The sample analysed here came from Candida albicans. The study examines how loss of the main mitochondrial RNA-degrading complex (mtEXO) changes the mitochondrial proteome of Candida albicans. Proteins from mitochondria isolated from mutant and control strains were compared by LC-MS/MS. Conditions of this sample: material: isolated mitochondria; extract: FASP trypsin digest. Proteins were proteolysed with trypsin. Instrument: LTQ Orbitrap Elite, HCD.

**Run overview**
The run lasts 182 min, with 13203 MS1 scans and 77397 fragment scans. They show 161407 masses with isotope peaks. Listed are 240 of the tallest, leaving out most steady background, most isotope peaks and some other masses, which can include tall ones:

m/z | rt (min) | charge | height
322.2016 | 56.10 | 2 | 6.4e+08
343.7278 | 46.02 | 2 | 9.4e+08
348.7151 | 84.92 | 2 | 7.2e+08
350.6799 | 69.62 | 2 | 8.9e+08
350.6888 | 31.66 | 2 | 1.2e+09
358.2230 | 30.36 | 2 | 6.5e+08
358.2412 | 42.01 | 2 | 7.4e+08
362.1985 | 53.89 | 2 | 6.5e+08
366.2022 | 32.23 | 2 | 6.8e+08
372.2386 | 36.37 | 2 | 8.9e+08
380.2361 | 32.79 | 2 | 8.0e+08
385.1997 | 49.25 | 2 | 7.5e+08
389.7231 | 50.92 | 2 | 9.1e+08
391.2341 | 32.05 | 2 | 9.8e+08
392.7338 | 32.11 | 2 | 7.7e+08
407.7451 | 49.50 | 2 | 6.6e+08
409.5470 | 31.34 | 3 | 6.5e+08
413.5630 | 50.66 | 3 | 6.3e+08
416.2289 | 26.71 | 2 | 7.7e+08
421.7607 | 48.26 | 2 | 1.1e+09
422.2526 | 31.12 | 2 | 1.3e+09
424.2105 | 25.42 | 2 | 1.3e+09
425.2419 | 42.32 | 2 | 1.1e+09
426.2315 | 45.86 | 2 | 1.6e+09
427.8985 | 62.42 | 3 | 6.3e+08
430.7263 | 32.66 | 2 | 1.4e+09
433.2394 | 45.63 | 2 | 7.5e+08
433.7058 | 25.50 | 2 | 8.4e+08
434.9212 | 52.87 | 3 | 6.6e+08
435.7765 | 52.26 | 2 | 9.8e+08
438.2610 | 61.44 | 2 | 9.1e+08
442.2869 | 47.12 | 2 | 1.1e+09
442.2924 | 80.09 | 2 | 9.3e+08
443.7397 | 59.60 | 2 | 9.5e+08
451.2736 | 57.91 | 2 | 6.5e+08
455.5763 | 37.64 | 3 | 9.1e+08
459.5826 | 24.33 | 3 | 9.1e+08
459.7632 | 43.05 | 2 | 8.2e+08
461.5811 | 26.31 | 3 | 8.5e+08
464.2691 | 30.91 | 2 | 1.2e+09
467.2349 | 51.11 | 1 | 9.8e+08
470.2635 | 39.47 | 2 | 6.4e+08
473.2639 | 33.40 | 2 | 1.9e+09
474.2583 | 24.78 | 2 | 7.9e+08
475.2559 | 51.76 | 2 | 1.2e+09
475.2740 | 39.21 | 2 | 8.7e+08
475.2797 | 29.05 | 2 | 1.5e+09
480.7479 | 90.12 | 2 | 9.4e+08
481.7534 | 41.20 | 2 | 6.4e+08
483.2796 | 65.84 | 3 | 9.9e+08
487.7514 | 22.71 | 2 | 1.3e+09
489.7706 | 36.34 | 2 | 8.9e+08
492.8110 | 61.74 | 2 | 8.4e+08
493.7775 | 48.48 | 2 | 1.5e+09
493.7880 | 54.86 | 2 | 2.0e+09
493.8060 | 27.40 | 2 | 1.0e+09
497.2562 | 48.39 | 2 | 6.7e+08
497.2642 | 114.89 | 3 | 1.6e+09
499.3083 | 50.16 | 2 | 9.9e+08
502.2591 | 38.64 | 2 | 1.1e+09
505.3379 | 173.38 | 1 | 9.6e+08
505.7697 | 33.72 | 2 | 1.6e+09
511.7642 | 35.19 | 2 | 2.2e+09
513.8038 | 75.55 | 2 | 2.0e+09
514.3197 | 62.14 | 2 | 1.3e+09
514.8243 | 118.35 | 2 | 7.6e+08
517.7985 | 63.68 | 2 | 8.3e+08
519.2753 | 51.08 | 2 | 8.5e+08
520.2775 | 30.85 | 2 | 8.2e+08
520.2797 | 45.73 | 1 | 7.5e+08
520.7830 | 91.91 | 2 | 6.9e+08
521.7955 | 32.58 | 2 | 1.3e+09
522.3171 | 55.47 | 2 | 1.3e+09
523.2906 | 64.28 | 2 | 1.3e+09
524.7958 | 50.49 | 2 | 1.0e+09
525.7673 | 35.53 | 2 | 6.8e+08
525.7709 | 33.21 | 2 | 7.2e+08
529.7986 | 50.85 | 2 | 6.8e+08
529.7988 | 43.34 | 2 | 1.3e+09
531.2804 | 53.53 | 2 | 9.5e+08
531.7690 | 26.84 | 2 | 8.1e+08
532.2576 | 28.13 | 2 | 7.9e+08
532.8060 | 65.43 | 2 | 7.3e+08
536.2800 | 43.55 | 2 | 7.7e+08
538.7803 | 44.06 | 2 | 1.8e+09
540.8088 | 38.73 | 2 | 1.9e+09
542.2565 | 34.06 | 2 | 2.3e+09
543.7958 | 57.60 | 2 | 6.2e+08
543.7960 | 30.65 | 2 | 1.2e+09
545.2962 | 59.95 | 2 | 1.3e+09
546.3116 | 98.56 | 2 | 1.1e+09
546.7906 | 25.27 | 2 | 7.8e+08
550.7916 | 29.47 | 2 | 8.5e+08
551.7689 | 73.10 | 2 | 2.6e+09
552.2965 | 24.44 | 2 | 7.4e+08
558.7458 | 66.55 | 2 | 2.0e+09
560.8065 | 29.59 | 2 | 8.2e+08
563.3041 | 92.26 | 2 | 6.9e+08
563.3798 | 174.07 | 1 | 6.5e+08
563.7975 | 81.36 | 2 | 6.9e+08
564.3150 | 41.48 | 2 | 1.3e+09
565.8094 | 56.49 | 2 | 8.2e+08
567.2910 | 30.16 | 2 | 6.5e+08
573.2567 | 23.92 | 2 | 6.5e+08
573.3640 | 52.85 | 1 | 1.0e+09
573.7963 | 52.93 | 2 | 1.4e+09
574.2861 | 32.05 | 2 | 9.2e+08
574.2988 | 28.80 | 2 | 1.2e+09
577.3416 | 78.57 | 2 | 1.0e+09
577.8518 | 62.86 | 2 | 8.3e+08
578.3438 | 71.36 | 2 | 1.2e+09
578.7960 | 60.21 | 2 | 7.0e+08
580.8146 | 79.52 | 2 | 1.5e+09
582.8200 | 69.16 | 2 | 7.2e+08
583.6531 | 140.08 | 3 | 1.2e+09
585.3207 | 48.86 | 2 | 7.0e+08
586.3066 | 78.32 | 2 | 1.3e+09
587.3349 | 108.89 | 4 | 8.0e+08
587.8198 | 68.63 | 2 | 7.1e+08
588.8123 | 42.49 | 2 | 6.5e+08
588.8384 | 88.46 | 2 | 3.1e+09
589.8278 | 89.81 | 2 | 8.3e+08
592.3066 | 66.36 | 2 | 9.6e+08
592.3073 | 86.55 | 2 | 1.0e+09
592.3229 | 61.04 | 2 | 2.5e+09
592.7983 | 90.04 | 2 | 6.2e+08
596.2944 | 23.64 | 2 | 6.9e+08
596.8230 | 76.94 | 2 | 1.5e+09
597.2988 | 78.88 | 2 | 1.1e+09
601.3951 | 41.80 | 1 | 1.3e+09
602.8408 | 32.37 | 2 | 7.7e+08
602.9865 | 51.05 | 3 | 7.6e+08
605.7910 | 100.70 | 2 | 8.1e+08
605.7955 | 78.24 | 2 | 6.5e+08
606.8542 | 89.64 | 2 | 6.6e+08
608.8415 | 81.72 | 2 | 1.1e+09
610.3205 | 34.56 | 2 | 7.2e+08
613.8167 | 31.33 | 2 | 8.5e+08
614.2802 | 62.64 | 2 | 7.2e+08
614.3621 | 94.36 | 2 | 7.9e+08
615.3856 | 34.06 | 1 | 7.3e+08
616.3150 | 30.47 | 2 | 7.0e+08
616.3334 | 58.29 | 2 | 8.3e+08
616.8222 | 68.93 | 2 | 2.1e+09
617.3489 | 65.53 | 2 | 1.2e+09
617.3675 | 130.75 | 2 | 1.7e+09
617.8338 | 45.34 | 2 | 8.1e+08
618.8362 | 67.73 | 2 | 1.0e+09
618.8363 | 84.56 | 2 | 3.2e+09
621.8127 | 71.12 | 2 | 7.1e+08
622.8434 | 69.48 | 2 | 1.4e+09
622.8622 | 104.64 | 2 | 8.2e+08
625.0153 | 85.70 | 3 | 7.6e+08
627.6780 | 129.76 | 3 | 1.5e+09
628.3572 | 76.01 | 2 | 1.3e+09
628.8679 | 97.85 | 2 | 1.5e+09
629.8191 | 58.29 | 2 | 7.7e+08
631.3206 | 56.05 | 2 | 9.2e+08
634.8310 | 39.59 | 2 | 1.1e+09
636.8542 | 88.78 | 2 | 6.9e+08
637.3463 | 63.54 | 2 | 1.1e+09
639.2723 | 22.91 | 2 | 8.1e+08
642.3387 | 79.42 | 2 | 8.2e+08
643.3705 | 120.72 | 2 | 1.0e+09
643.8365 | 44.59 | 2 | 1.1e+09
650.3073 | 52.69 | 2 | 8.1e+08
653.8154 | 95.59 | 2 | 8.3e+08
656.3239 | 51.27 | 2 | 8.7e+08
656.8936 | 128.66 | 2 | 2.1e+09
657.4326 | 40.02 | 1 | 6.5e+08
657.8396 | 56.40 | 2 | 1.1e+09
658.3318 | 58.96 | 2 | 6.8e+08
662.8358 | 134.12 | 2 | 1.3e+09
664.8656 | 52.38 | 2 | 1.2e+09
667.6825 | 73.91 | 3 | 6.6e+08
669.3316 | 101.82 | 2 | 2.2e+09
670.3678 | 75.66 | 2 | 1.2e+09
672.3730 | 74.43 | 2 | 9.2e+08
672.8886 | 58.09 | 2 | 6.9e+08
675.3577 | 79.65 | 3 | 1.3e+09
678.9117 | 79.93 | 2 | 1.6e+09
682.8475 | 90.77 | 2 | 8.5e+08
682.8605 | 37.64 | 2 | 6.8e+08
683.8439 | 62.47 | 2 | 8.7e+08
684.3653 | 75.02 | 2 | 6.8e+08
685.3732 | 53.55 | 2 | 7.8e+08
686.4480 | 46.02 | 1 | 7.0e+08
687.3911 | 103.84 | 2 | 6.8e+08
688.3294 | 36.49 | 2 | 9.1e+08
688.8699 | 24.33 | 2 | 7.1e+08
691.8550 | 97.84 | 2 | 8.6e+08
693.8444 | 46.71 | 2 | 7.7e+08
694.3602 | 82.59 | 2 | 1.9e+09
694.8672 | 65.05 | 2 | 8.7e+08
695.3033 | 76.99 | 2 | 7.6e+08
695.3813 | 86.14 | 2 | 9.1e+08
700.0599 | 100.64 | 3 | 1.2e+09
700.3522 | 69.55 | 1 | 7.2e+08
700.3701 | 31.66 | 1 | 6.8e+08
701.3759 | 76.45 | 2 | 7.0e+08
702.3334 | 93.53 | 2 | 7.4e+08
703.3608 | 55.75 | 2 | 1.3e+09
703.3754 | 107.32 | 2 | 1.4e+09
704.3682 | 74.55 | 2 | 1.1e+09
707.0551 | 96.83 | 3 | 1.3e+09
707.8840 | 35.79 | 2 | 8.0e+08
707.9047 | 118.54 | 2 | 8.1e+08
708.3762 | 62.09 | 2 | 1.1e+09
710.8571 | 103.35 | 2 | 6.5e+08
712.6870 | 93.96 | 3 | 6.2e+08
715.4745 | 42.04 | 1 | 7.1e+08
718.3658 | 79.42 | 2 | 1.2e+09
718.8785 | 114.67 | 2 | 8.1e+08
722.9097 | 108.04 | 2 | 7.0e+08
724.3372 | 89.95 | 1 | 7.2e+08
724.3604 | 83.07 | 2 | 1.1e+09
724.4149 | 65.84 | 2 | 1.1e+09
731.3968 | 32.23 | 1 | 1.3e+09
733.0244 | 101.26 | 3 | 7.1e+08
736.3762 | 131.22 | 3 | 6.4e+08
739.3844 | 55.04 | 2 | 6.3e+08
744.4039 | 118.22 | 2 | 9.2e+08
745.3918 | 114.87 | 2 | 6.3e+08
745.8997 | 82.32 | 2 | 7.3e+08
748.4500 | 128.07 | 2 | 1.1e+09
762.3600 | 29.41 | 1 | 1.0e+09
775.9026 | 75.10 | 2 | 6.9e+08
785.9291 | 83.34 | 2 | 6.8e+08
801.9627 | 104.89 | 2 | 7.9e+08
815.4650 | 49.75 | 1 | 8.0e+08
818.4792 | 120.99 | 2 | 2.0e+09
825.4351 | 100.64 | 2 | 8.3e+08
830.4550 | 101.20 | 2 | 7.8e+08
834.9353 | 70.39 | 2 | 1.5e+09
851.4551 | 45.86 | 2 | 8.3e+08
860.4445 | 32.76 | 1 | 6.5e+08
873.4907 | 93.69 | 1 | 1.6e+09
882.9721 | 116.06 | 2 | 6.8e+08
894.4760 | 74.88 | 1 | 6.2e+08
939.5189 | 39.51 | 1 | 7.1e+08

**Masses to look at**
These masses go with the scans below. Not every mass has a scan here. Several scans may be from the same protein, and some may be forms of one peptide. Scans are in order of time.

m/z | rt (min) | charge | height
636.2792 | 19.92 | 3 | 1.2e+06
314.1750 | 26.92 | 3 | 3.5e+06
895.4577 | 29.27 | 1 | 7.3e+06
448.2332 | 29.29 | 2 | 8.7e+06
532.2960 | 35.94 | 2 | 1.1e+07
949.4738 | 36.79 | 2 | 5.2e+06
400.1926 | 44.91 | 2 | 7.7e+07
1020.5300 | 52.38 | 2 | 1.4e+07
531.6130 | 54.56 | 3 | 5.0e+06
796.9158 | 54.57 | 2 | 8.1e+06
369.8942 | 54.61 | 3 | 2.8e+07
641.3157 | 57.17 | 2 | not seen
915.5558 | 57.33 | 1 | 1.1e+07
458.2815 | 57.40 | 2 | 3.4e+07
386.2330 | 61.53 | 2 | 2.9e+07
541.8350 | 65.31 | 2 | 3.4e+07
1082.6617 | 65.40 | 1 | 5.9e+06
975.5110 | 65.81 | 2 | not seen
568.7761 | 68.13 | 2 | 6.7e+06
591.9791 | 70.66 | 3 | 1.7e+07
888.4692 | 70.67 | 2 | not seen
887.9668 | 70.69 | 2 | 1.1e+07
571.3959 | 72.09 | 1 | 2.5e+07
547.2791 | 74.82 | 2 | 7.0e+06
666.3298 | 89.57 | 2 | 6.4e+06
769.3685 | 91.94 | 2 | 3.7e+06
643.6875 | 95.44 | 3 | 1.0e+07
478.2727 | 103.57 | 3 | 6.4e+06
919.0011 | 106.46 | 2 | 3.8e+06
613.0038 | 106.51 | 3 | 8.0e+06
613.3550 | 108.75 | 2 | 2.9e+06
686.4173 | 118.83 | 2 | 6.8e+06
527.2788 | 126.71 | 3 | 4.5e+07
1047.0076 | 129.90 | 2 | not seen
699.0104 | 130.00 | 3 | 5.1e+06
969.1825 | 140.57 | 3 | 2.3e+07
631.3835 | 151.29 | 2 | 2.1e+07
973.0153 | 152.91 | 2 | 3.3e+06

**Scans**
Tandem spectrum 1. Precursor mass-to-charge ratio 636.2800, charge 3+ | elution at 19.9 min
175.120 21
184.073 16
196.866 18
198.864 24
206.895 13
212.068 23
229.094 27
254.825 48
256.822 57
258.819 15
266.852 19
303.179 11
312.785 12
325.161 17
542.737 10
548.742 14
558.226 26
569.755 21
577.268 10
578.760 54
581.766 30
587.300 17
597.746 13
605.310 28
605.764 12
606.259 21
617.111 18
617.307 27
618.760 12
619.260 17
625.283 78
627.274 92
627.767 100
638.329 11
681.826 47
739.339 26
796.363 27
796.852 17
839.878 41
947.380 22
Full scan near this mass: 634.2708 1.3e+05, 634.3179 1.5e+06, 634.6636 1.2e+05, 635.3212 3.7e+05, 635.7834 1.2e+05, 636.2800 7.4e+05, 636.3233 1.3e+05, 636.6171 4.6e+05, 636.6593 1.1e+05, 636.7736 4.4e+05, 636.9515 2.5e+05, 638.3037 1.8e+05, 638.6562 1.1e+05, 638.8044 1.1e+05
Assigned peaks: 175.120 y1, 581.766 y11++, 625.283 y12++, 681.826 y13++, 739.339 y14++, 796.363 y15++, 839.878 y16++, 229.094 b2, 212.068 b2-NH3
Top candidate: NNSNDLSGGSEEGSNNRR, fairly high, 90%
From: Ubiquitin-protein ligase (CAALFM_C300940WA, Q5A9Y7)

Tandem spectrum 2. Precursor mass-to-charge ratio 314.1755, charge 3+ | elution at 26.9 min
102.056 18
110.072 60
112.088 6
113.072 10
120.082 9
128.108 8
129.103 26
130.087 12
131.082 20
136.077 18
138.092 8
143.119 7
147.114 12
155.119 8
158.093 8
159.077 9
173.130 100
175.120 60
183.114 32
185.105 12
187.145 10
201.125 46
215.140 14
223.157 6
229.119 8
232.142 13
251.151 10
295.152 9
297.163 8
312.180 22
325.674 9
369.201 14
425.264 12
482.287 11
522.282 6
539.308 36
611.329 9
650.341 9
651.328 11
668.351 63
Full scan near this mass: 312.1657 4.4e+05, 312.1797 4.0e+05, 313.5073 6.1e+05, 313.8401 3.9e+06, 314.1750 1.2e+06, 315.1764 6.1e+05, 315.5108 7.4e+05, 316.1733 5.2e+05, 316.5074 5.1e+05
Assigned peaks: 175.120 y1, 312.180 y2, 425.264 y3, 539.308 y4, 668.351 y5, 159.077 b2, 158.093 y1-NH3, 295.152 y2-NH3, 522.282 y4-NH3, 650.341 y5-H2O, 651.328 y5-NH3, 325.674 y5-H2O++, 131.082 a2, 173.130 SI-CO internal, 183.114 SI-H2O internal, 201.125 SI internal, 223.157 LH-CO internal, 251.151 LH internal, 102.056 immonium E, 110.072 immonium H, 112.088 immonium R-NH3
Top candidate: ASIENLHR isolated at M+1, high, 99%
From: 26S proteasome regulatory subunit 7 homolog (FOB64_006222, A0A8H6BTV7)

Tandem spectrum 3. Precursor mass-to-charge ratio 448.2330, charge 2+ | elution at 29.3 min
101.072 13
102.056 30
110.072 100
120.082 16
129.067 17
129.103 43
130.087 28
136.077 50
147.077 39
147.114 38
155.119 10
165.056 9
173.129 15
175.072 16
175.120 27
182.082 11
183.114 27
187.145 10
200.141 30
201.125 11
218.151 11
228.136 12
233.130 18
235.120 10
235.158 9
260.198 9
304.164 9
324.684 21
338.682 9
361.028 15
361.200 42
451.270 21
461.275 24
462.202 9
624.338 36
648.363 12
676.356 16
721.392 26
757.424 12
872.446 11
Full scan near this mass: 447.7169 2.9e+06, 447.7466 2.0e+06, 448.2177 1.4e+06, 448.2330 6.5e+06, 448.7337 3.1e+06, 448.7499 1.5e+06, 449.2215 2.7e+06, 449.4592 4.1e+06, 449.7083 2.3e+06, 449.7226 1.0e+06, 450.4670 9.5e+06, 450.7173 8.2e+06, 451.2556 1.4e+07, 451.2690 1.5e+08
Assigned peaks: 147.114 y1, 260.198 y2, 461.275 y4, 624.338 y5, 721.392 y6, 361.200 y6++, 175.072 b2, 129.103 y1-H2O, 130.087 y1-NH3, 147.077 a2, 462.202 PYSN internal, 136.077 immonium Y
Top candidate: SSPYSNLK, fairly high, 90%
From: Uncharacterized protein (CAALFM_C501000CA, Q5A1M5)

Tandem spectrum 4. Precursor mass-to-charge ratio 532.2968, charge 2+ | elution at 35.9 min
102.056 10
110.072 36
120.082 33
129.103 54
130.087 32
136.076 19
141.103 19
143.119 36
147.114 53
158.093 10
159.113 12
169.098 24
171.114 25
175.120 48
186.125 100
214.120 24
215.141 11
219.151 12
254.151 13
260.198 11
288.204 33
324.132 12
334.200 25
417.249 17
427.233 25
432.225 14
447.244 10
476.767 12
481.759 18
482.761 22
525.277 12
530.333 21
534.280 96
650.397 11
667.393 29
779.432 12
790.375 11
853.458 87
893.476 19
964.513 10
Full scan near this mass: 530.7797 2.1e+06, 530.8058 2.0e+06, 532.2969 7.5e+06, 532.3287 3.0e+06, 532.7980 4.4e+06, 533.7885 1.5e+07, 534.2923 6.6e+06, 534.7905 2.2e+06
Assigned peaks: 147.114 y1, 260.198 y2, 650.397 y5, 779.432 y6, 893.476 y7, 447.244 y7++, 964.513 y8, 482.761 y8++, 171.114 b2, 129.103 y1-H2O, 130.087 y1-NH3, 143.119 a2, 102.056 immonium E, 120.082 immonium F
Top candidate: VANEKDFLK, high, 99%
From: 26S proteasome regulatory subunit 7 homolog (FOB64_006222, A0A8H6BTV7)

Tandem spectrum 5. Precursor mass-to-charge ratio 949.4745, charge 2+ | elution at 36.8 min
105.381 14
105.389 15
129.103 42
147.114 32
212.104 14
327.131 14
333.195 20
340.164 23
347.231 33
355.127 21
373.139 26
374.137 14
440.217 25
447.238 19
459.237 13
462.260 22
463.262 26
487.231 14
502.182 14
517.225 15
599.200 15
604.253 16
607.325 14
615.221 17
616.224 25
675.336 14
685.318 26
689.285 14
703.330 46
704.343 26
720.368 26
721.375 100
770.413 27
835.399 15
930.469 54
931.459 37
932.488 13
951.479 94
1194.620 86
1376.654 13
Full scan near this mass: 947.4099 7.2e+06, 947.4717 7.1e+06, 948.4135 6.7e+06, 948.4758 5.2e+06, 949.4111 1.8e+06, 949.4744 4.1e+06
Assigned peaks: 147.114 y1, 770.413 y8, 1194.620 y14, 517.225 b5, 604.253 b6, 703.330 b7, 129.103 y1-H2O, 685.318 b7-H2O, 675.336 a7, 440.217 PAGVD internal
Top candidate: TGDKDSVPAGAGAPAGVDSPK isolated at M+1, fairly high, 85%
From: Uncharacterized protein (CAALFM_C501000CA, Q5A1M5)

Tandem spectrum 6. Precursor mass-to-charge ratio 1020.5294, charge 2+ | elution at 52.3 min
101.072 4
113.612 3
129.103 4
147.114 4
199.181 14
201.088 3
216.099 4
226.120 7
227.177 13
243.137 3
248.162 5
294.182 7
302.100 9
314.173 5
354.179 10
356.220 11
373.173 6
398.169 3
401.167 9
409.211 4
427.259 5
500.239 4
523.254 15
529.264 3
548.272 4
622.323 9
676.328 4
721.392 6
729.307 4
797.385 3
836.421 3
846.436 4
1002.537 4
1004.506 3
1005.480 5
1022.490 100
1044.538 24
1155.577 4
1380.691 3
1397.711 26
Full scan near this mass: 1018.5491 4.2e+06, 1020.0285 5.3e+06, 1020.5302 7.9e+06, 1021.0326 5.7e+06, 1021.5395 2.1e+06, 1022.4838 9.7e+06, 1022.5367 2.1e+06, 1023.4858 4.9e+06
Assigned peaks: 147.114 y1, 248.162 y2, 548.272 y5, 676.328 y6, 846.436 y8, 1044.538 y10, 1397.711 y13, 227.177 b2, 356.220 b3, 427.259 b4, 129.103 y1-H2O, 1155.577 y11-NH3, 1380.691 y13-NH3, 721.392 b7-H2O, 199.181 a2, 314.173 IEA internal, 354.179 QPQ internal, 101.072 immonium Q
Top candidate: IIEASQPQQPTGLQNADTK isolated at M+1, high, 99%
From: 26S proteasome regulatory subunit 7 homolog (FOB64_006222, A0A8H6BTV7)

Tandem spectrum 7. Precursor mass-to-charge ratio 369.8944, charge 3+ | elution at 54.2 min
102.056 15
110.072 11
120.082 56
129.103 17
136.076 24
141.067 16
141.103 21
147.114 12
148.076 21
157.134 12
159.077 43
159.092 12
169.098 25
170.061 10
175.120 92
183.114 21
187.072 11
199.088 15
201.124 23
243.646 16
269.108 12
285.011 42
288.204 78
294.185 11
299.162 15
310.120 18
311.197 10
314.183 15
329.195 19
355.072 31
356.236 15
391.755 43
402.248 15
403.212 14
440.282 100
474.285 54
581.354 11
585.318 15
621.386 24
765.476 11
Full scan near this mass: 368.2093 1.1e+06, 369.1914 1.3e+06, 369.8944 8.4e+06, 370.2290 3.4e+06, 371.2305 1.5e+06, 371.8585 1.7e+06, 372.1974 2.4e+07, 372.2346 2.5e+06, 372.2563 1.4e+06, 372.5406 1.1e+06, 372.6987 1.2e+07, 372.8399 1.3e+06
Assigned peaks: 175.120 y1, 329.195 y3, 356.236 y6++, 391.755 y7++, 440.282 y8++, 581.354 y5-NH3, 765.476 y7-NH3, 201.124 a2
Top candidate: LDPALLRPGR, low, 40% / IDPALLRPGR, low, 40% / LDPALIRPGR, very low, 20%
Leucine and isoleucine cannot be told apart here.
From: 26S proteasome regulatory subunit 7 homolog (FOB64_006222, A0A8H6BTV7)

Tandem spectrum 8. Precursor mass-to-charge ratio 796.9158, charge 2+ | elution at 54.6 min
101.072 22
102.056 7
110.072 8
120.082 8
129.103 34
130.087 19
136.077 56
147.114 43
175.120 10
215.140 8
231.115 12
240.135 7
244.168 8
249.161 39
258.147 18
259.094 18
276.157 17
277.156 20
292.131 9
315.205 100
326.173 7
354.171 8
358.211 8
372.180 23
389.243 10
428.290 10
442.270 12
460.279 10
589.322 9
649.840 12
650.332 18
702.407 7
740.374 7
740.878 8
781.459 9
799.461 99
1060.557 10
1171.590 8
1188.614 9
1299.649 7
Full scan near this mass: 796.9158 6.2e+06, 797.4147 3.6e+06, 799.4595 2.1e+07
Assigned peaks: 147.114 y1, 276.157 y2, 389.243 y3, 460.279 y4, 589.322 y5, 702.407 y6, 1060.557 y9, 1188.614 y10, 740.374 y12++, 277.156 b2, 129.103 y1-H2O, 130.087 y1-NH3, 258.147 y2-H2O, 442.270 y4-H2O, 1171.590 y10-NH3, 649.840 y11-H2O++, 650.332 b11-H2O++, 249.161 a2, 292.131 YQ internal, 101.072 immonium Q, 102.056 immonium E, 136.077 immonium Y, 740.878 y12++ 13C
Top candidate: LYQQDDKIEALEK, high, 99%
From: Metalloendopeptidase (STE23, A0A1D8PQ06)

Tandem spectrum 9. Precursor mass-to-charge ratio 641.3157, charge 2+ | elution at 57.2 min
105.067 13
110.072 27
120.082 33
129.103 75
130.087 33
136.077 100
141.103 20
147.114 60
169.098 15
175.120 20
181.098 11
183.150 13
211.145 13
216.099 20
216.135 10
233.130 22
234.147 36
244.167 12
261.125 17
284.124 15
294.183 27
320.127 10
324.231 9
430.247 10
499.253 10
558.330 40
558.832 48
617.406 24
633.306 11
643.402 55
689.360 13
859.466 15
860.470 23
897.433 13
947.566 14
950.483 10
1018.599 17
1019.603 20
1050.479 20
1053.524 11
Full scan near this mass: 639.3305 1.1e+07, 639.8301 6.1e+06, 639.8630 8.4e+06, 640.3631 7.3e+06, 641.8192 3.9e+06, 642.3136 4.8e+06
Assigned peaks: 147.114 y1, 234.147 y2, 950.483 y8, 216.099 b2, 129.103 y1-H2O, 130.087 y1-NH3, 216.135 y2-H2O, 120.082 immonium F
Top candidate: SQNPIEFTESK isolated at M+2, low, 50%
From: Metalloendopeptidase (STE23, A0A1D8PQ06), if the peptide is right

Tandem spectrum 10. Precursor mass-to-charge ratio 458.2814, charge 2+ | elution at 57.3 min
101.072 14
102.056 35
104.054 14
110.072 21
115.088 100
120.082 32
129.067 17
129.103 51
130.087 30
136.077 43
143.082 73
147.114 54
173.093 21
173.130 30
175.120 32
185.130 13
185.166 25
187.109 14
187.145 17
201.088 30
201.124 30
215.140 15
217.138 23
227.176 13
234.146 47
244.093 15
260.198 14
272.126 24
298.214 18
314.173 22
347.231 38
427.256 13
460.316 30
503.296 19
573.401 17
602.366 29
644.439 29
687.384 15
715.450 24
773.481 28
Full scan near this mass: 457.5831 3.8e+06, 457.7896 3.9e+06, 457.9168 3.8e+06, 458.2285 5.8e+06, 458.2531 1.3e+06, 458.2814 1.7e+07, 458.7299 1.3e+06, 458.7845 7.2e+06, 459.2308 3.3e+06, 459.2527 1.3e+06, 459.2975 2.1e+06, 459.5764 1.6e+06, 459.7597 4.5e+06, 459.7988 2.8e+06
Assigned peaks: 147.114 y1, 234.146 y2, 347.231 y3, 460.316 y4, 573.401 y5, 644.439 y6, 773.481 y7, 143.082 b2, 272.126 b3, 129.103 y1-H2O, 130.087 y1-NH3, 115.088 a2, 173.093 AE-CO internal, 173.130 LS-CO internal, 185.130 AL internal, 201.088 AE internal, 201.124 LS internal, 227.176 LL internal, 298.214 ALL internal, 314.173 EAL internal, 427.256 EALL internal, 102.056 immonium E
Top candidate: AAEALLLSK, high, 99%
From: 3,2-trans-enoyl-CoA isomerase (CAALFM_CR08670CA, Q5A320)

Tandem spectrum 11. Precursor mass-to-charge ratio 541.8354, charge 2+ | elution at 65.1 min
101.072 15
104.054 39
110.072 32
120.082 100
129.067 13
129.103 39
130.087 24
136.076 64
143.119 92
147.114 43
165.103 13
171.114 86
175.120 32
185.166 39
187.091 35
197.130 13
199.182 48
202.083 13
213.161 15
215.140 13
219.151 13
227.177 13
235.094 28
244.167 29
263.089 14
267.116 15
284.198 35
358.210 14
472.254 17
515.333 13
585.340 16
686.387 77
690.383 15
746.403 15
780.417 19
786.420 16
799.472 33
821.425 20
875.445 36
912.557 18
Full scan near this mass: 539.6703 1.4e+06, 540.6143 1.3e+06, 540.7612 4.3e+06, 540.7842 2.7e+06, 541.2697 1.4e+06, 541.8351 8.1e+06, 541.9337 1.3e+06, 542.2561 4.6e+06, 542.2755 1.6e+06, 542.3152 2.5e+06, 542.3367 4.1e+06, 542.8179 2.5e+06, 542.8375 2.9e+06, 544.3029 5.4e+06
Assigned peaks: 147.114 y1, 244.167 y2, 358.210 y3, 472.254 y4, 585.340 y5, 686.387 y6, 799.472 y7, 912.557 y8, 171.114 b2, 284.198 b3, 129.103 y1-H2O, 130.087 y1-NH3, 143.119 a2
Top candidate: AVLITLNNPK, high, 99%
From: 3,2-trans-enoyl-CoA isomerase (CAALFM_CR08670CA, Q5A320)

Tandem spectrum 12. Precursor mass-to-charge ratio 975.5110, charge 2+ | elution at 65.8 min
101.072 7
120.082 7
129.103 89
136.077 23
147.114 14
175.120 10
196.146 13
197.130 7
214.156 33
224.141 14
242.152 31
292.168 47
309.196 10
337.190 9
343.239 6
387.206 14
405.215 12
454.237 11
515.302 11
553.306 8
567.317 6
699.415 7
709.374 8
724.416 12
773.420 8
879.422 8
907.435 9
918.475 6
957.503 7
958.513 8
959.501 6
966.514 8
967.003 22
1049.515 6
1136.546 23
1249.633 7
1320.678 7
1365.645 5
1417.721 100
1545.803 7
Assigned peaks: 175.120 y1, 918.475 y8, 1049.515 y9, 1136.546 y10, 1249.633 y11, 1320.678 y12, 1417.721 y13, 709.374 y13++, 1545.803 y14, 773.420 y14++, 242.152 b2, 405.215 b3, 224.141 b2-H2O, 387.206 b3-H2O, 515.302 b4-H2O, 101.072 a1, 214.156 a2, 966.514 prec-H2O++, 967.003 prec-NH3++, 292.168 YK internal, 136.077 immonium Y
Top candidate: QIYKPAISMVNSQEVSR, high, 99%
From: 3,2-trans-enoyl-CoA isomerase (CAALFM_CR08670CA, Q5A320)

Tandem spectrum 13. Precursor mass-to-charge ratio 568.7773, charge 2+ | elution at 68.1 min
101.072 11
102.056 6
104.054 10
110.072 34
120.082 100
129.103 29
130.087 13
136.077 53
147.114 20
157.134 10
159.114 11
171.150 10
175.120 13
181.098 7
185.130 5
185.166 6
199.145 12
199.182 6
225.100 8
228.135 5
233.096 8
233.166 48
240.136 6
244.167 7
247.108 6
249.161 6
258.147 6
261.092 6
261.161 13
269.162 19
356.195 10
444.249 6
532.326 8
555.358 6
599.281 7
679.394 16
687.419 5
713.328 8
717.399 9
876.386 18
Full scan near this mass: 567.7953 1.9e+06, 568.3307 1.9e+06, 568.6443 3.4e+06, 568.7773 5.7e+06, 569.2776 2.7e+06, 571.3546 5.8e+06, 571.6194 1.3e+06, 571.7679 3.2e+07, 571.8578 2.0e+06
Assigned peaks: 269.162 y2, 356.195 y3, 599.281 y5, 713.328 y6, 876.386 y7, 261.161 b2, 233.166 a2, 225.100 SH internal, 101.072 immonium Q, 110.072 immonium H, 120.082 immonium F, 136.077 immonium Y
Top candidate: FLYNDQSHL, high, 99%
From: Metalloendopeptidase (STE23, A0A1D8PQ06)

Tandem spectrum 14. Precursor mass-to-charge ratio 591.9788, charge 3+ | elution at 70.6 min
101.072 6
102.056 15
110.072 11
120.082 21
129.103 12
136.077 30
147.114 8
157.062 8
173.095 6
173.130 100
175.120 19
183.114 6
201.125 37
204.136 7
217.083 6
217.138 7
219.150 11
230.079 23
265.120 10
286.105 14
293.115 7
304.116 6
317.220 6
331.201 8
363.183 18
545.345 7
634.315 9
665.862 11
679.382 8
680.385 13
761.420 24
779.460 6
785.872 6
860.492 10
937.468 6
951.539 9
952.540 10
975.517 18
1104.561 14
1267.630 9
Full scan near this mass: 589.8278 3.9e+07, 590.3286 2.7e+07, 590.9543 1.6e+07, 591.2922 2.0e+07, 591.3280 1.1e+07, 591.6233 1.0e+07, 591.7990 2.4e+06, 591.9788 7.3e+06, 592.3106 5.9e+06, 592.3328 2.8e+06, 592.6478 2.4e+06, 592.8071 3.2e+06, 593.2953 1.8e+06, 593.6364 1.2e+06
Assigned peaks: 147.114 y1, 204.136 y2, 317.220 y3, 665.862 y14++, 230.079 b2, 129.103 y1-H2O, 110.072 immonium H
Top candidate: DNLTPGAPLHASPADLGK, fairly high, 90%
From: 26S proteasome regulatory subunit 7 homolog (FOB64_006222, A0A8H6BTV7)
Likely interfering peptide: SLSSEYEDVSELKER, 3+, precursor 590.96. Ions: 175.120 y1, 201.125 b2, 545.345 y4, 761.420 y6, 860.492 y7, 975.517 y8, 1104.561 y9, 1267.630 y10

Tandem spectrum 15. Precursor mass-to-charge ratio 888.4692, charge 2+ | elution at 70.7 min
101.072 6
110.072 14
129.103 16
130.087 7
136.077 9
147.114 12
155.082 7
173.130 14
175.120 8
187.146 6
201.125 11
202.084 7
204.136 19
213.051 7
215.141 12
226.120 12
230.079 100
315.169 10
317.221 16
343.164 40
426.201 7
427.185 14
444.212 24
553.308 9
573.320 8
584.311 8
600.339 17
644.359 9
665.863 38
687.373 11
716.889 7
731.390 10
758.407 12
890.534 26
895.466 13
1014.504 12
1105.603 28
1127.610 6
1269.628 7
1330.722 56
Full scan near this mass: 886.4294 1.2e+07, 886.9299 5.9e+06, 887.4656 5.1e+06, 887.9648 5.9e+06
Assigned peaks: 147.114 y1, 204.136 y2, 317.221 y3, 600.339 y6, 687.373 y7, 758.407 y8, 895.466 y9, 1105.603 y11, 553.308 y11++, 1330.722 y14, 665.863 y14++, 230.079 b2, 343.164 b3, 444.212 b4, 129.103 y1-H2O, 130.087 y1-NH3, 213.051 b2-NH3, 426.201 b4-H2O, 427.185 b4-NH3, 202.084 a2, 315.169 a3, 155.082 PG internal, 187.146 LT-CO internal, 215.141 LT internal, 226.120 PGA internal, 573.320 PGAPLH internal, 110.072 immonium H
Top candidate: DNLTPGAPLHASPADLGK isolated at M+2, high, 99%
From: 26S proteasome regulatory subunit 7 homolog (FOB64_006222, A0A8H6BTV7)

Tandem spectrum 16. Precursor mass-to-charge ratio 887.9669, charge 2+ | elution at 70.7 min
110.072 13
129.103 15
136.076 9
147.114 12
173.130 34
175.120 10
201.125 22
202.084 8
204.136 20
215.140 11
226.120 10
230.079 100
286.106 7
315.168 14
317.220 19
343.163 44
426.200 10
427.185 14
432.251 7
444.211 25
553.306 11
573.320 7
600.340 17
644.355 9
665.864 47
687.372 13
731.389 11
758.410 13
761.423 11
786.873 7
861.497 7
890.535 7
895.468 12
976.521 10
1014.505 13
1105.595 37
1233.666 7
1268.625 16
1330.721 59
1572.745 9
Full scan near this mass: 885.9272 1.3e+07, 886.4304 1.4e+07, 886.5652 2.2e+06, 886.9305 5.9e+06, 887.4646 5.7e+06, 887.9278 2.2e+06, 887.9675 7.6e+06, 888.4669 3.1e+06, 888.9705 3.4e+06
Assigned peaks: 147.114 y1, 204.136 y2, 317.220 y3, 432.251 y4, 600.340 y6, 687.372 y7, 758.410 y8, 895.468 y9, 553.306 y11++, 1233.666 y13, 1330.721 y14, 665.864 y14++, 230.079 b2, 343.163 b3, 444.211 b4, 129.103 y1-H2O, 426.200 b4-H2O, 427.185 b4-NH3, 202.084 a2, 315.168 a3, 215.140 LT internal, 226.120 PGA internal, 573.320 PGAPLH internal, 110.072 immonium H
Top candidate: DNLTPGAPLHASPADLGK isolated at M+1, high, 99%
From: 26S proteasome regulatory subunit 7 homolog (FOB64_006222, A0A8H6BTV7)

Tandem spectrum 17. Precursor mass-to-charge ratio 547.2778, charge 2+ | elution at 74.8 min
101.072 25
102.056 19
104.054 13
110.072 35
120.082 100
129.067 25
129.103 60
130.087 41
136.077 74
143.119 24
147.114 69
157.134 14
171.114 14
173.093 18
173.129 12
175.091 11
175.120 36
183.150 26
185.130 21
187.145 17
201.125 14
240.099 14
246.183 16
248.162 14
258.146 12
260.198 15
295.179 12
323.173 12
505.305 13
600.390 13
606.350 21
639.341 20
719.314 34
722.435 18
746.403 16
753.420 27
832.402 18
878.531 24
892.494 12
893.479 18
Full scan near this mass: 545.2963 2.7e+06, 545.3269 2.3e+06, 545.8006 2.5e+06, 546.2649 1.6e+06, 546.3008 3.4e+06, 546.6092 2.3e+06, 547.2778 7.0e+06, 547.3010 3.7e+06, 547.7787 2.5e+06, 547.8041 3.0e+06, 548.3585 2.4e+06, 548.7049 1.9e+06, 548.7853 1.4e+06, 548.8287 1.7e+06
Assigned peaks: 147.114 y1, 246.183 y2, 639.341 y5, 719.314 b6, 129.103 y1-H2O, 130.087 y1-NH3, 102.056 a1, 136.077 immonium Y
Top candidate: (ac)-SDPITYEVK, high, 99%
From: 3,2-trans-enoyl-CoA isomerase (CAALFM_CR08670CA, Q5A320)

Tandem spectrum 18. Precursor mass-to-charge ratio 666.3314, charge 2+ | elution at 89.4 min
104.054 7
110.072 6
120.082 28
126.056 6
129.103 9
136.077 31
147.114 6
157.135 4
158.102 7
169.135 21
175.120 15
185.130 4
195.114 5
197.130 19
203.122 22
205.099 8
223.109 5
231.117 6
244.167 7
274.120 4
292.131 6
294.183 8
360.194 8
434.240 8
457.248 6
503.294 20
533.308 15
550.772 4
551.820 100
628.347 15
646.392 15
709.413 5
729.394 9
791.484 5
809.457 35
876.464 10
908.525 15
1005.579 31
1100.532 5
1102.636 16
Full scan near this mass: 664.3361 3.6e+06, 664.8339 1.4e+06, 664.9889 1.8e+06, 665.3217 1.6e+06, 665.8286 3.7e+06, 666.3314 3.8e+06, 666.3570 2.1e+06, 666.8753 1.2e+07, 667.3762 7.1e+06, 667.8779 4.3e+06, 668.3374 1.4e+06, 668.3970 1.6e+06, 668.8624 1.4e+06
Assigned peaks: 175.120 y1, 628.347 y5, 729.394 y6, 876.464 y7, 205.099 b2, 292.131 b3, 274.120 b3-H2O, 120.082 immonium F, 136.077 immonium Y
Top candidate: FGSYFTPENLR isolated at M+1, high, 99%
From: Metalloendopeptidase (STE23, A0A1D8PQ06)

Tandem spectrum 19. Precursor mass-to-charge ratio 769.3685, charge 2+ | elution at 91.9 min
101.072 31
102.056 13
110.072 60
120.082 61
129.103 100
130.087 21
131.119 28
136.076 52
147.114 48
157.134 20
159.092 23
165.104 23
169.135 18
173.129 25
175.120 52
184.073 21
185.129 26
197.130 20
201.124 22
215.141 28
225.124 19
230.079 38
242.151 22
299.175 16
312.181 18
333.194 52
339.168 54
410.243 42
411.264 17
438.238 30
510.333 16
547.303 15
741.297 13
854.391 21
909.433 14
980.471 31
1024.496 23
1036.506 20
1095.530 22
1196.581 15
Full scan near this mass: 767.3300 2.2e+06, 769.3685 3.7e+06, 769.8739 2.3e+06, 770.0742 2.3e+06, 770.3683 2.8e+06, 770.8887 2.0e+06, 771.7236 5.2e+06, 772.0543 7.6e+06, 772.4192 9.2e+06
Assigned peaks: 175.120 y1, 547.303 y4, 101.072 immonium Q, 120.082 immonium F
Top candidate: FC(cam)QDNNLVQMIR, low, 60%
From: Serine/threonine-protein phosphatase PP2A-like PPG1 (PPG1, Q5A6B6), if the peptide is right

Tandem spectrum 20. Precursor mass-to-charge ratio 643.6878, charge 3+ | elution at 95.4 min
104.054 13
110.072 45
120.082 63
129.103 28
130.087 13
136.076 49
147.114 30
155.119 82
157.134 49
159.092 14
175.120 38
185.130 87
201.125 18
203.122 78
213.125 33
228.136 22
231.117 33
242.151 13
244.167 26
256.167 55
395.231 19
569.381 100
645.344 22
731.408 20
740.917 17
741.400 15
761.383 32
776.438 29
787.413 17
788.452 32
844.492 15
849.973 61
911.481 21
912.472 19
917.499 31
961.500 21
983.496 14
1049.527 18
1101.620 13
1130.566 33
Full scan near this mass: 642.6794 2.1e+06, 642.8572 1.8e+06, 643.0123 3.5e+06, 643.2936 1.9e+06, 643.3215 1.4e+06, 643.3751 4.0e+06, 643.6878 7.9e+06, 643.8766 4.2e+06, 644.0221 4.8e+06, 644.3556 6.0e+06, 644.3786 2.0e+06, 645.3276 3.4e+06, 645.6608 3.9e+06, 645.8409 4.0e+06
Assigned peaks: 175.120 y1, 569.381 y5, 740.917 y13++, 776.438 y14++, 849.973 y15++, 231.117 b2, 203.122 a2, 104.054 immonium M, 120.082 immonium F
Top candidate: VMFATNRPNTLDPALLR, fairly high, 90%
From: 26S proteasome regulatory subunit 7 homolog (FOB64_006222, A0A8H6BTV7)

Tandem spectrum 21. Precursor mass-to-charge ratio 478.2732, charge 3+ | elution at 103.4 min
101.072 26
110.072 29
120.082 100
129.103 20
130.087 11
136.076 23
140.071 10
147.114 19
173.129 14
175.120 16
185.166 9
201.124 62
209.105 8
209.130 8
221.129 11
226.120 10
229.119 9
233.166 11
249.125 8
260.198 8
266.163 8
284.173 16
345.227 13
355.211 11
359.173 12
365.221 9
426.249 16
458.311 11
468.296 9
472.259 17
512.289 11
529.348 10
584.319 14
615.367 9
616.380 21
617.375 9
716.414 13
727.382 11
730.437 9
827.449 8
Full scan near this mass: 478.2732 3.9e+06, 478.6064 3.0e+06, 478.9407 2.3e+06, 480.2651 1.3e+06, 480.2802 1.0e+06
Assigned peaks: 147.114 y1, 284.173 y2, 355.211 y3, 468.296 y4, 615.367 y5, 716.414 y6, 129.103 y1-H2O, 130.087 y1-NH3, 266.163 y2-H2O, 827.449 y7-NH3, 359.173 b3-H2O, 472.259 b4-H2O, 101.072 a1, 209.105 AH internal, 221.129 TF-CO internal, 249.125 TF internal, 110.072 immonium H, 120.082 immonium F
Top candidate: QTFLVQTFLAHK, high, 99%
From: 3,2-trans-enoyl-CoA isomerase (CAALFM_CR08670CA, Q5A320)

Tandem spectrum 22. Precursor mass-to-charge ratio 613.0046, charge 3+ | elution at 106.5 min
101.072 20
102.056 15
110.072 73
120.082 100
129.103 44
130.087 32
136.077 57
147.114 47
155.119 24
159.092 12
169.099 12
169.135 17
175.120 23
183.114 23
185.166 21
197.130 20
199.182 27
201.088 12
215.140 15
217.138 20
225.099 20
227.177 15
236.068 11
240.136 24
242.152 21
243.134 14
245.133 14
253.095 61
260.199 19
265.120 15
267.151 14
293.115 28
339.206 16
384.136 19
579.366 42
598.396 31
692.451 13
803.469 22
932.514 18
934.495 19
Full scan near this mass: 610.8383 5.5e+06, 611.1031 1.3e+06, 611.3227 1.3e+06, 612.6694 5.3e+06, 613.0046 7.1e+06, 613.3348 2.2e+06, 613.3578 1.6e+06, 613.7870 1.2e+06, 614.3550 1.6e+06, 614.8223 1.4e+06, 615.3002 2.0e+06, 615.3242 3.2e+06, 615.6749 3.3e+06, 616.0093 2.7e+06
Assigned peaks: 147.114 y1, 260.199 y2, 598.396 y6, 253.095 b2, 384.136 b3, 129.103 y1-H2O, 130.087 y1-NH3, 225.099 a2, 240.136 PAA internal, 242.152 AAV internal, 339.206 PAAV internal, 101.072 immonium Q, 110.072 immonium H, 136.077 immonium Y
Top candidate: DHMYLQLSHLPAAVLK isolated at M+1, fairly high, 90%
From: 26S proteasome regulatory subunit 7 homolog (FOB64_006222, A0A8H6BTV7)

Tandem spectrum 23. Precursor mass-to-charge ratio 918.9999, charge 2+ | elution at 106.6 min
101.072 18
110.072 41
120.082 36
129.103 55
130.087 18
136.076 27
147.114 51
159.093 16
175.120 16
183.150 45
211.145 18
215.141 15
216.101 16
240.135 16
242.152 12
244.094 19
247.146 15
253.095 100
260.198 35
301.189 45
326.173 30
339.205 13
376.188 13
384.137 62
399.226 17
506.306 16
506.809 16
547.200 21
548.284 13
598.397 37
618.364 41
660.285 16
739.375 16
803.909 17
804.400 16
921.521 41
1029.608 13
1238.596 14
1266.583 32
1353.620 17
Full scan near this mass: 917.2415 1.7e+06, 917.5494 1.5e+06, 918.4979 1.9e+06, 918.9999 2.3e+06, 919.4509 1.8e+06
Assigned peaks: 147.114 y1, 260.198 y2, 598.397 y6, 253.095 b2, 384.137 b3, 547.200 b4, 660.285 b5, 1238.596 b10, 739.375 b13++, 129.103 y1-H2O, 130.087 y1-NH3, 183.150 LP-CO internal, 211.145 LP internal, 240.135 PAA internal, 242.152 LQ internal, 339.205 PAAV internal, 101.072 immonium Q, 110.072 immonium H, 136.076 immonium Y
Top candidate: DHMYLQLSHLPAAVLK isolated at M+1, high, 99%
From: 26S proteasome regulatory subunit 7 homolog (FOB64_006222, A0A8H6BTV7)

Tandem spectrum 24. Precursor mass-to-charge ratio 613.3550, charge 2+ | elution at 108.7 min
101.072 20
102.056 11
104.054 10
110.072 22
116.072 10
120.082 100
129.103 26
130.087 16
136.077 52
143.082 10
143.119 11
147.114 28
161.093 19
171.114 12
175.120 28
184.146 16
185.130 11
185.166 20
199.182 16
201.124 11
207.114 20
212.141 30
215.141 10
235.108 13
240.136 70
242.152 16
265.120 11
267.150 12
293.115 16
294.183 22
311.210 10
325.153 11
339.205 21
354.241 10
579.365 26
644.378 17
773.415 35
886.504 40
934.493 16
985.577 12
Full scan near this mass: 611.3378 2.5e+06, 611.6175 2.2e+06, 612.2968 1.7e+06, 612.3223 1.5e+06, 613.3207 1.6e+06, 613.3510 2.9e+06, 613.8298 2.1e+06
Assigned peaks: 175.120 y1, 579.365 y5, 293.115 b2, 265.120 a2, 101.072 immonium Q, 102.056 immonium E, 136.077 immonium Y
Top candidate: YEIQLPLPPR, fairly high, 90%
From: 26S proteasome regulatory subunit 7 homolog (FOB64_006222, A0A8H6BTV7)

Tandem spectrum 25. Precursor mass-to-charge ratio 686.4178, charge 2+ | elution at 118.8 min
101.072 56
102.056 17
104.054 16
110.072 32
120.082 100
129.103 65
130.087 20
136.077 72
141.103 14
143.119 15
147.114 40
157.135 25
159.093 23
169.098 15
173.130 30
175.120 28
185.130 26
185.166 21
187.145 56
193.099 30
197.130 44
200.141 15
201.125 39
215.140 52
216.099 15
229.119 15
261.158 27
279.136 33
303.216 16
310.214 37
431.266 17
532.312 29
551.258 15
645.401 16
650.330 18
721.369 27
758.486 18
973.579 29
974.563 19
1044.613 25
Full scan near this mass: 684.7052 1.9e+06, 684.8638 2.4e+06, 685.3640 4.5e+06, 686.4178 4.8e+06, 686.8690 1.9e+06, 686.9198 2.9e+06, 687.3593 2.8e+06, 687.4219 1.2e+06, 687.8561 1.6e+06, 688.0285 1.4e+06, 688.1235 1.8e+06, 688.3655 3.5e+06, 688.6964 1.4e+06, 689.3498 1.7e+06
Assigned peaks: 147.114 y1, 261.158 y2, 431.266 y4, 532.312 y5, 645.401 y6, 758.486 y7, 973.579 y9, 1044.613 y10, 215.140 b2, 129.103 y1-H2O, 130.087 y1-NH3, 197.130 b2-H2O, 310.214 b3-H2O, 187.145 a2, 101.072 immonium Q
Top candidate: ITLASQLLTGLNK, high, 99%
From: Metalloendopeptidase (STE23, A0A1D8PQ06)

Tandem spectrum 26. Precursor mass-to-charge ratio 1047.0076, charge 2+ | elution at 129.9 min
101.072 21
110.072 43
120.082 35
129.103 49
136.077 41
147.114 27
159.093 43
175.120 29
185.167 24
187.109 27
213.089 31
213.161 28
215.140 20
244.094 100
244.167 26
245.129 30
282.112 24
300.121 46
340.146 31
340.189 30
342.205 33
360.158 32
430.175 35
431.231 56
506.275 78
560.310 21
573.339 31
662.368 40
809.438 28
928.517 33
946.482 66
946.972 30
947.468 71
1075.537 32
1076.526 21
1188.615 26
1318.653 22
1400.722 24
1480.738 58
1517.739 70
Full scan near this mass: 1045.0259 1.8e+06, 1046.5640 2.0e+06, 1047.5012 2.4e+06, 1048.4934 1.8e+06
Assigned peaks: 175.120 y1, 506.275 y4, 662.368 y6, 809.438 y7, 946.482 y8, 1075.537 y9, 1188.615 y10, 1480.738 y12, 946.972 y16++, 245.129 y2-NH3, 282.112 PDS-H2O internal, 300.121 PDS internal, 431.231 VPFS internal, 110.072 immonium H, 120.082 immonium F, 136.077 immonium Y
Top candidate: EAPDSIYELEHFGVPFSR, high, 99%
From: 26S proteasome regulatory subunit 7 homolog (FOB64_006222, A0A8H6BTV7)

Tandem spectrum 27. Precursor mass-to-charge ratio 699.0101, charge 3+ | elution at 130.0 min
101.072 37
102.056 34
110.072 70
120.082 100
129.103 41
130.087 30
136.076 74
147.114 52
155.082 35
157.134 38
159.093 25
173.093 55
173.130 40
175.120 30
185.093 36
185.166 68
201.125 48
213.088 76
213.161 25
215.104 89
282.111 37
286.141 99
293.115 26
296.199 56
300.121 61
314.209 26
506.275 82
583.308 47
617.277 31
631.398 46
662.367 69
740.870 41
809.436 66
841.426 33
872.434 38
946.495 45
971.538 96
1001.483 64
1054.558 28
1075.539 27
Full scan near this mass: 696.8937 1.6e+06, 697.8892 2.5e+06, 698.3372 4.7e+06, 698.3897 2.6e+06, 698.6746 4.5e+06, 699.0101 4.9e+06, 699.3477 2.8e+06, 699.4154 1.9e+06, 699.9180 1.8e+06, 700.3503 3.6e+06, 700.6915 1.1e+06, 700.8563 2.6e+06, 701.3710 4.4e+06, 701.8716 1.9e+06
Assigned peaks: 175.120 y1, 506.275 y4, 662.367 y6, 809.436 y7, 946.495 y8, 1075.539 y9, 740.870 y12++, 102.056 a1, 173.093 a2, 282.111 PDS-H2O internal, 300.121 PDS internal, 110.072 immonium H, 120.082 immonium F, 136.076 immonium Y
Top candidate: EAPDSIYELEHFGVPFSR isolated at M+2, fairly high, 90%
From: 26S proteasome regulatory subunit 7 homolog (FOB64_006222, A0A8H6BTV7)

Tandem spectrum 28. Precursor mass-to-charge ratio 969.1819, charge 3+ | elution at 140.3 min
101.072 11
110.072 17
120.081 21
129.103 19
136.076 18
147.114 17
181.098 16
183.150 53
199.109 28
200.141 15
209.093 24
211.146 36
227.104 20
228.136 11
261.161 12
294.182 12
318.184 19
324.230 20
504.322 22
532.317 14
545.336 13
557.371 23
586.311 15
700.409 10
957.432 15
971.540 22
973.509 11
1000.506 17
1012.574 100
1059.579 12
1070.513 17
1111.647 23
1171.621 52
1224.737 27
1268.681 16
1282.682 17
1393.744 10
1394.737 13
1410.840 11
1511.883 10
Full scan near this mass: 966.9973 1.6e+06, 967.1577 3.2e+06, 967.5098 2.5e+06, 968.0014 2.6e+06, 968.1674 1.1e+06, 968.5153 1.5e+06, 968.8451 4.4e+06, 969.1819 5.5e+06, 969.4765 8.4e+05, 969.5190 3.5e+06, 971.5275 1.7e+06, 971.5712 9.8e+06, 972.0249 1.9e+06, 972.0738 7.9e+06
Assigned peaks: 147.114 y1, 545.336 y5, 973.509 y8, 1171.621 y10, 586.311 y10++, 1282.682 y23++, 227.104 b2, 129.103 y1-H2O, 209.093 b2-H2O, 532.317 b5-H2O, 199.109 a2, 228.136 GGI internal, 324.230 IPI internal, 101.072 immonium Q, 110.072 immonium H, 136.076 immonium Y
Top candidate: EPIPILPTVHYNMGGIPTNWQGEVLK isolated at M+2, low, 60%
From: 26S proteasome regulatory subunit 7 homolog (FOB64_006222, A0A8H6BTV7), if the peptide is right

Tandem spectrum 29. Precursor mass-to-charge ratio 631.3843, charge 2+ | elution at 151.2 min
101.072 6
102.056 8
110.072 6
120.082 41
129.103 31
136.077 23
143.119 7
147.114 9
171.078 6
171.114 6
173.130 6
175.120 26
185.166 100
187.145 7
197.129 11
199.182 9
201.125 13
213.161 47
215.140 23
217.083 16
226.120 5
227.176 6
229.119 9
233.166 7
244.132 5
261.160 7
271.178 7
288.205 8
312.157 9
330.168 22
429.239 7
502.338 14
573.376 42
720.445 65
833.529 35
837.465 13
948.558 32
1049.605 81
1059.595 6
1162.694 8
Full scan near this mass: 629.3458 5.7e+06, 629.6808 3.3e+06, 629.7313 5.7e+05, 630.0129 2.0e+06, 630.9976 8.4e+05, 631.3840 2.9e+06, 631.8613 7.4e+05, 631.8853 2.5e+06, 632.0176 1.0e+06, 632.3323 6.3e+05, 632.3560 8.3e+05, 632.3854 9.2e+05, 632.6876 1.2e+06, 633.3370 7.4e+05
Assigned peaks: 175.120 y1, 288.205 y2, 502.338 y4, 573.376 y5, 720.445 y6, 833.529 y7, 948.558 y8, 1049.605 y9, 1162.694 y10, 213.161 b2, 429.239 b4, 271.178 y2-NH3, 185.166 a2, 187.145 LT-CO internal, 197.129 LT-H2O internal, 199.182 II-CO internal, 201.125 DL-CO internal, 215.140 LT internal, 217.083 TD internal, 227.176 II internal, 229.119 DL internal, 233.166 LF-CO internal, 261.160 LF internal, 312.157 LTD-H2O internal, 330.168 LTD internal, 120.082 immonium F
Top candidate: VLTDLFATIIR, high, 99%
From: Metalloendopeptidase (STE23, A0A1D8PQ06)

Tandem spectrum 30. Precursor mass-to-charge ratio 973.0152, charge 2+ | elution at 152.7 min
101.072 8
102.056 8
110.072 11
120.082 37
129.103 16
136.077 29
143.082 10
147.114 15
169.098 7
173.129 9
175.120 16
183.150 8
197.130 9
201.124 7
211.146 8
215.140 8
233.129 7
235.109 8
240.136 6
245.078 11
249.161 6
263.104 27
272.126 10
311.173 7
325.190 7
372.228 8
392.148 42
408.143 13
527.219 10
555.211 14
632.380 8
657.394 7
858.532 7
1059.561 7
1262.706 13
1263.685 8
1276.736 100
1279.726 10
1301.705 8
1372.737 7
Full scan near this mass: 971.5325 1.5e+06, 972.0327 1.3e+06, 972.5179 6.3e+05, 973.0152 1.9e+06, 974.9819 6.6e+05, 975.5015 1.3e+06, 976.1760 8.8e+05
Assigned peaks: 175.120 y1, 632.380 y6, 1276.736 y12, 263.104 b2, 392.148 b3, 555.211 b4, 235.109 a2, 527.219 a4, 169.098 PA internal, 173.129 LS-CO internal, 183.150 IP-CO internal, 201.124 LS internal, 211.146 IP internal, 245.078 DE internal, 408.143 DEY internal, 102.056 immonium E, 120.082 immonium F, 136.077 immonium Y
Top candidate: FDEYIPASYLLSSAIVR isolated at M+1, fairly high, 90%
From: Metalloendopeptidase (STE23, A0A1D8PQ06)

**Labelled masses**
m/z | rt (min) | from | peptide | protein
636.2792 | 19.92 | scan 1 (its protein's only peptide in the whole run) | NNSNDLSGGSEEGSNNRR | Ubiquitin-protein ligase (Q5A9Y7) (rests on one peptide)
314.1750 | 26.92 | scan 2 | ASIENLHR isolated at M+1 | 26S proteasome regulatory subunit 7 homolog (A0A8H6BTV7)
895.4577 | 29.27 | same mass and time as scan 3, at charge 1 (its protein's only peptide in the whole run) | SSPYSNLK | Uncharacterized protein (Q5A1M5) (rests on one peptide)
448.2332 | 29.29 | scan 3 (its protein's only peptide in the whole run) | SSPYSNLK | Uncharacterized protein (Q5A1M5) (rests on one peptide)
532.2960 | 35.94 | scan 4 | VANEKDFLK | 26S proteasome regulatory subunit 7 homolog (A0A8H6BTV7)
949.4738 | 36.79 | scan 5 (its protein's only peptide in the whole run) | TGDKDSVPAGAGAPAGVDSPK isolated at M+1 | Uncharacterized protein (Q5A1M5) (rests on one peptide)
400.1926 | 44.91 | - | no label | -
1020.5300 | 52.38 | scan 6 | IIEASQPQQPTGLQNADTK isolated at M+1 | 26S proteasome regulatory subunit 7 homolog (A0A8H6BTV7)
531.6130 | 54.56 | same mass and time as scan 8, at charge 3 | LYQQDDKIEALEK | STE23
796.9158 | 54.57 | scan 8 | LYQQDDKIEALEK | STE23
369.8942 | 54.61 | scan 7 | LDPALLRPGR (I or L uncertain) | 26S proteasome regulatory subunit 7 homolog (A0A8H6BTV7)
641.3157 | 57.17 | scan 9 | SQNPIEFTESK isolated at M+2 (uncertain) | STE23, if the peptide is right
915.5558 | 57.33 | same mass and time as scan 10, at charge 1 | AAEALLLSK | 3,2-trans-enoyl-CoA isomerase (Q5A320)
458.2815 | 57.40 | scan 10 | AAEALLLSK | 3,2-trans-enoyl-CoA isomerase (Q5A320)
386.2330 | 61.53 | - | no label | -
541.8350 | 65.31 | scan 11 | AVLITLNNPK | 3,2-trans-enoyl-CoA isomerase (Q5A320)
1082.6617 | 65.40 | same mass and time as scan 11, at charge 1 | AVLITLNNPK | 3,2-trans-enoyl-CoA isomerase (Q5A320)
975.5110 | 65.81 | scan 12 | QIYKPAISMVNSQEVSR | 3,2-trans-enoyl-CoA isomerase (Q5A320)
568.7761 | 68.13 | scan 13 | FLYNDQSHL | STE23
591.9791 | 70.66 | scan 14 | DNLTPGAPLHASPADLGK | 26S proteasome regulatory subunit 7 homolog (A0A8H6BTV7)
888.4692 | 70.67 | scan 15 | DNLTPGAPLHASPADLGK isolated at M+2 | 26S proteasome regulatory subunit 7 homolog (A0A8H6BTV7)
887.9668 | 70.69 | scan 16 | DNLTPGAPLHASPADLGK isolated at M+1 | 26S proteasome regulatory subunit 7 homolog (A0A8H6BTV7)
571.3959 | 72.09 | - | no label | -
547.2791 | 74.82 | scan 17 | (ac)-SDPITYEVK | 3,2-trans-enoyl-CoA isomerase (Q5A320)
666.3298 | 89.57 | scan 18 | FGSYFTPENLR isolated at M+1 | STE23
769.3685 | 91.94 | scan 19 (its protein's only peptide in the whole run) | FC(cam)QDNNLVQMIR (uncertain) | PPG1, if the peptide is right (rests on one peptide)
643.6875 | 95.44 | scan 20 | VMFATNRPNTLDPALLR | 26S proteasome regulatory subunit 7 homolog (A0A8H6BTV7)
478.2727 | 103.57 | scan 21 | QTFLVQTFLAHK | 3,2-trans-enoyl-CoA isomerase (Q5A320)
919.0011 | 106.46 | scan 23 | DHMYLQLSHLPAAVLK isolated at M+1 | 26S proteasome regulatory subunit 7 homolog (A0A8H6BTV7)
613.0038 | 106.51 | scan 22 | DHMYLQLSHLPAAVLK isolated at M+1 | 26S proteasome regulatory subunit 7 homolog (A0A8H6BTV7)
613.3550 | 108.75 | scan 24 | YEIQLPLPPR | 26S proteasome regulatory subunit 7 homolog (A0A8H6BTV7)
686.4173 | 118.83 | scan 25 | ITLASQLLTGLNK | STE23
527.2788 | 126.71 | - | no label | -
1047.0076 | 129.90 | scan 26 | EAPDSIYELEHFGVPFSR | 26S proteasome regulatory subunit 7 homolog (A0A8H6BTV7)
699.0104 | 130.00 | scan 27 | EAPDSIYELEHFGVPFSR isolated at M+2 | 26S proteasome regulatory subunit 7 homolog (A0A8H6BTV7)
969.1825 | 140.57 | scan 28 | EPIPILPTVHYNMGGIPTNWQGEVLK isolated at M+2 (uncertain) | 26S proteasome regulatory subunit 7 homolog (A0A8H6BTV7), if the peptide is right
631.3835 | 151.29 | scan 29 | VLTDLFATIIR | STE23
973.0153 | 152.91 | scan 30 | FDEYIPASYLLSSAIVR isolated at M+1 | STE23

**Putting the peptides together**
- Scans 2, 4, 6, 7, 14, 15, 16, 20, 22, 23, 24, 26 and 27: 9 peptides of 26S proteasome regulatory subunit 7 homolog (FOB64_006222, A0A8H6BTV7). These scans cover residues 135-152, 312-327, 424-449, 618-636, 675-684, 845-864 and 931-939 of its 961 residues. Scan 28 may belong here too.
- Scans 3 and 5: 2 peptides of Uncharacterized protein (CAALFM_C501000CA, Q5A1M5). These scans cover residues 23-30 and 182-202 of its 234 residues.
- Scans 8, 13, 18, 25, 29 and 30: 6 peptides of Metalloendopeptidase (STE23, A0A1D8PQ06). These scans cover residues 432-448, 458-481, 687-699, 805-815 and 1069-1077 of its 1077 residues. Scan 9 may belong here too.
- Scans 10, 11, 12, 17 and 21: 5 peptides of 3,2-trans-enoyl-CoA isomerase (CAALFM_CR08670CA, Q5A320). These scans cover residues 2-10, 13-22, 87-98, 161-169 and 225-241 of its 267 residues.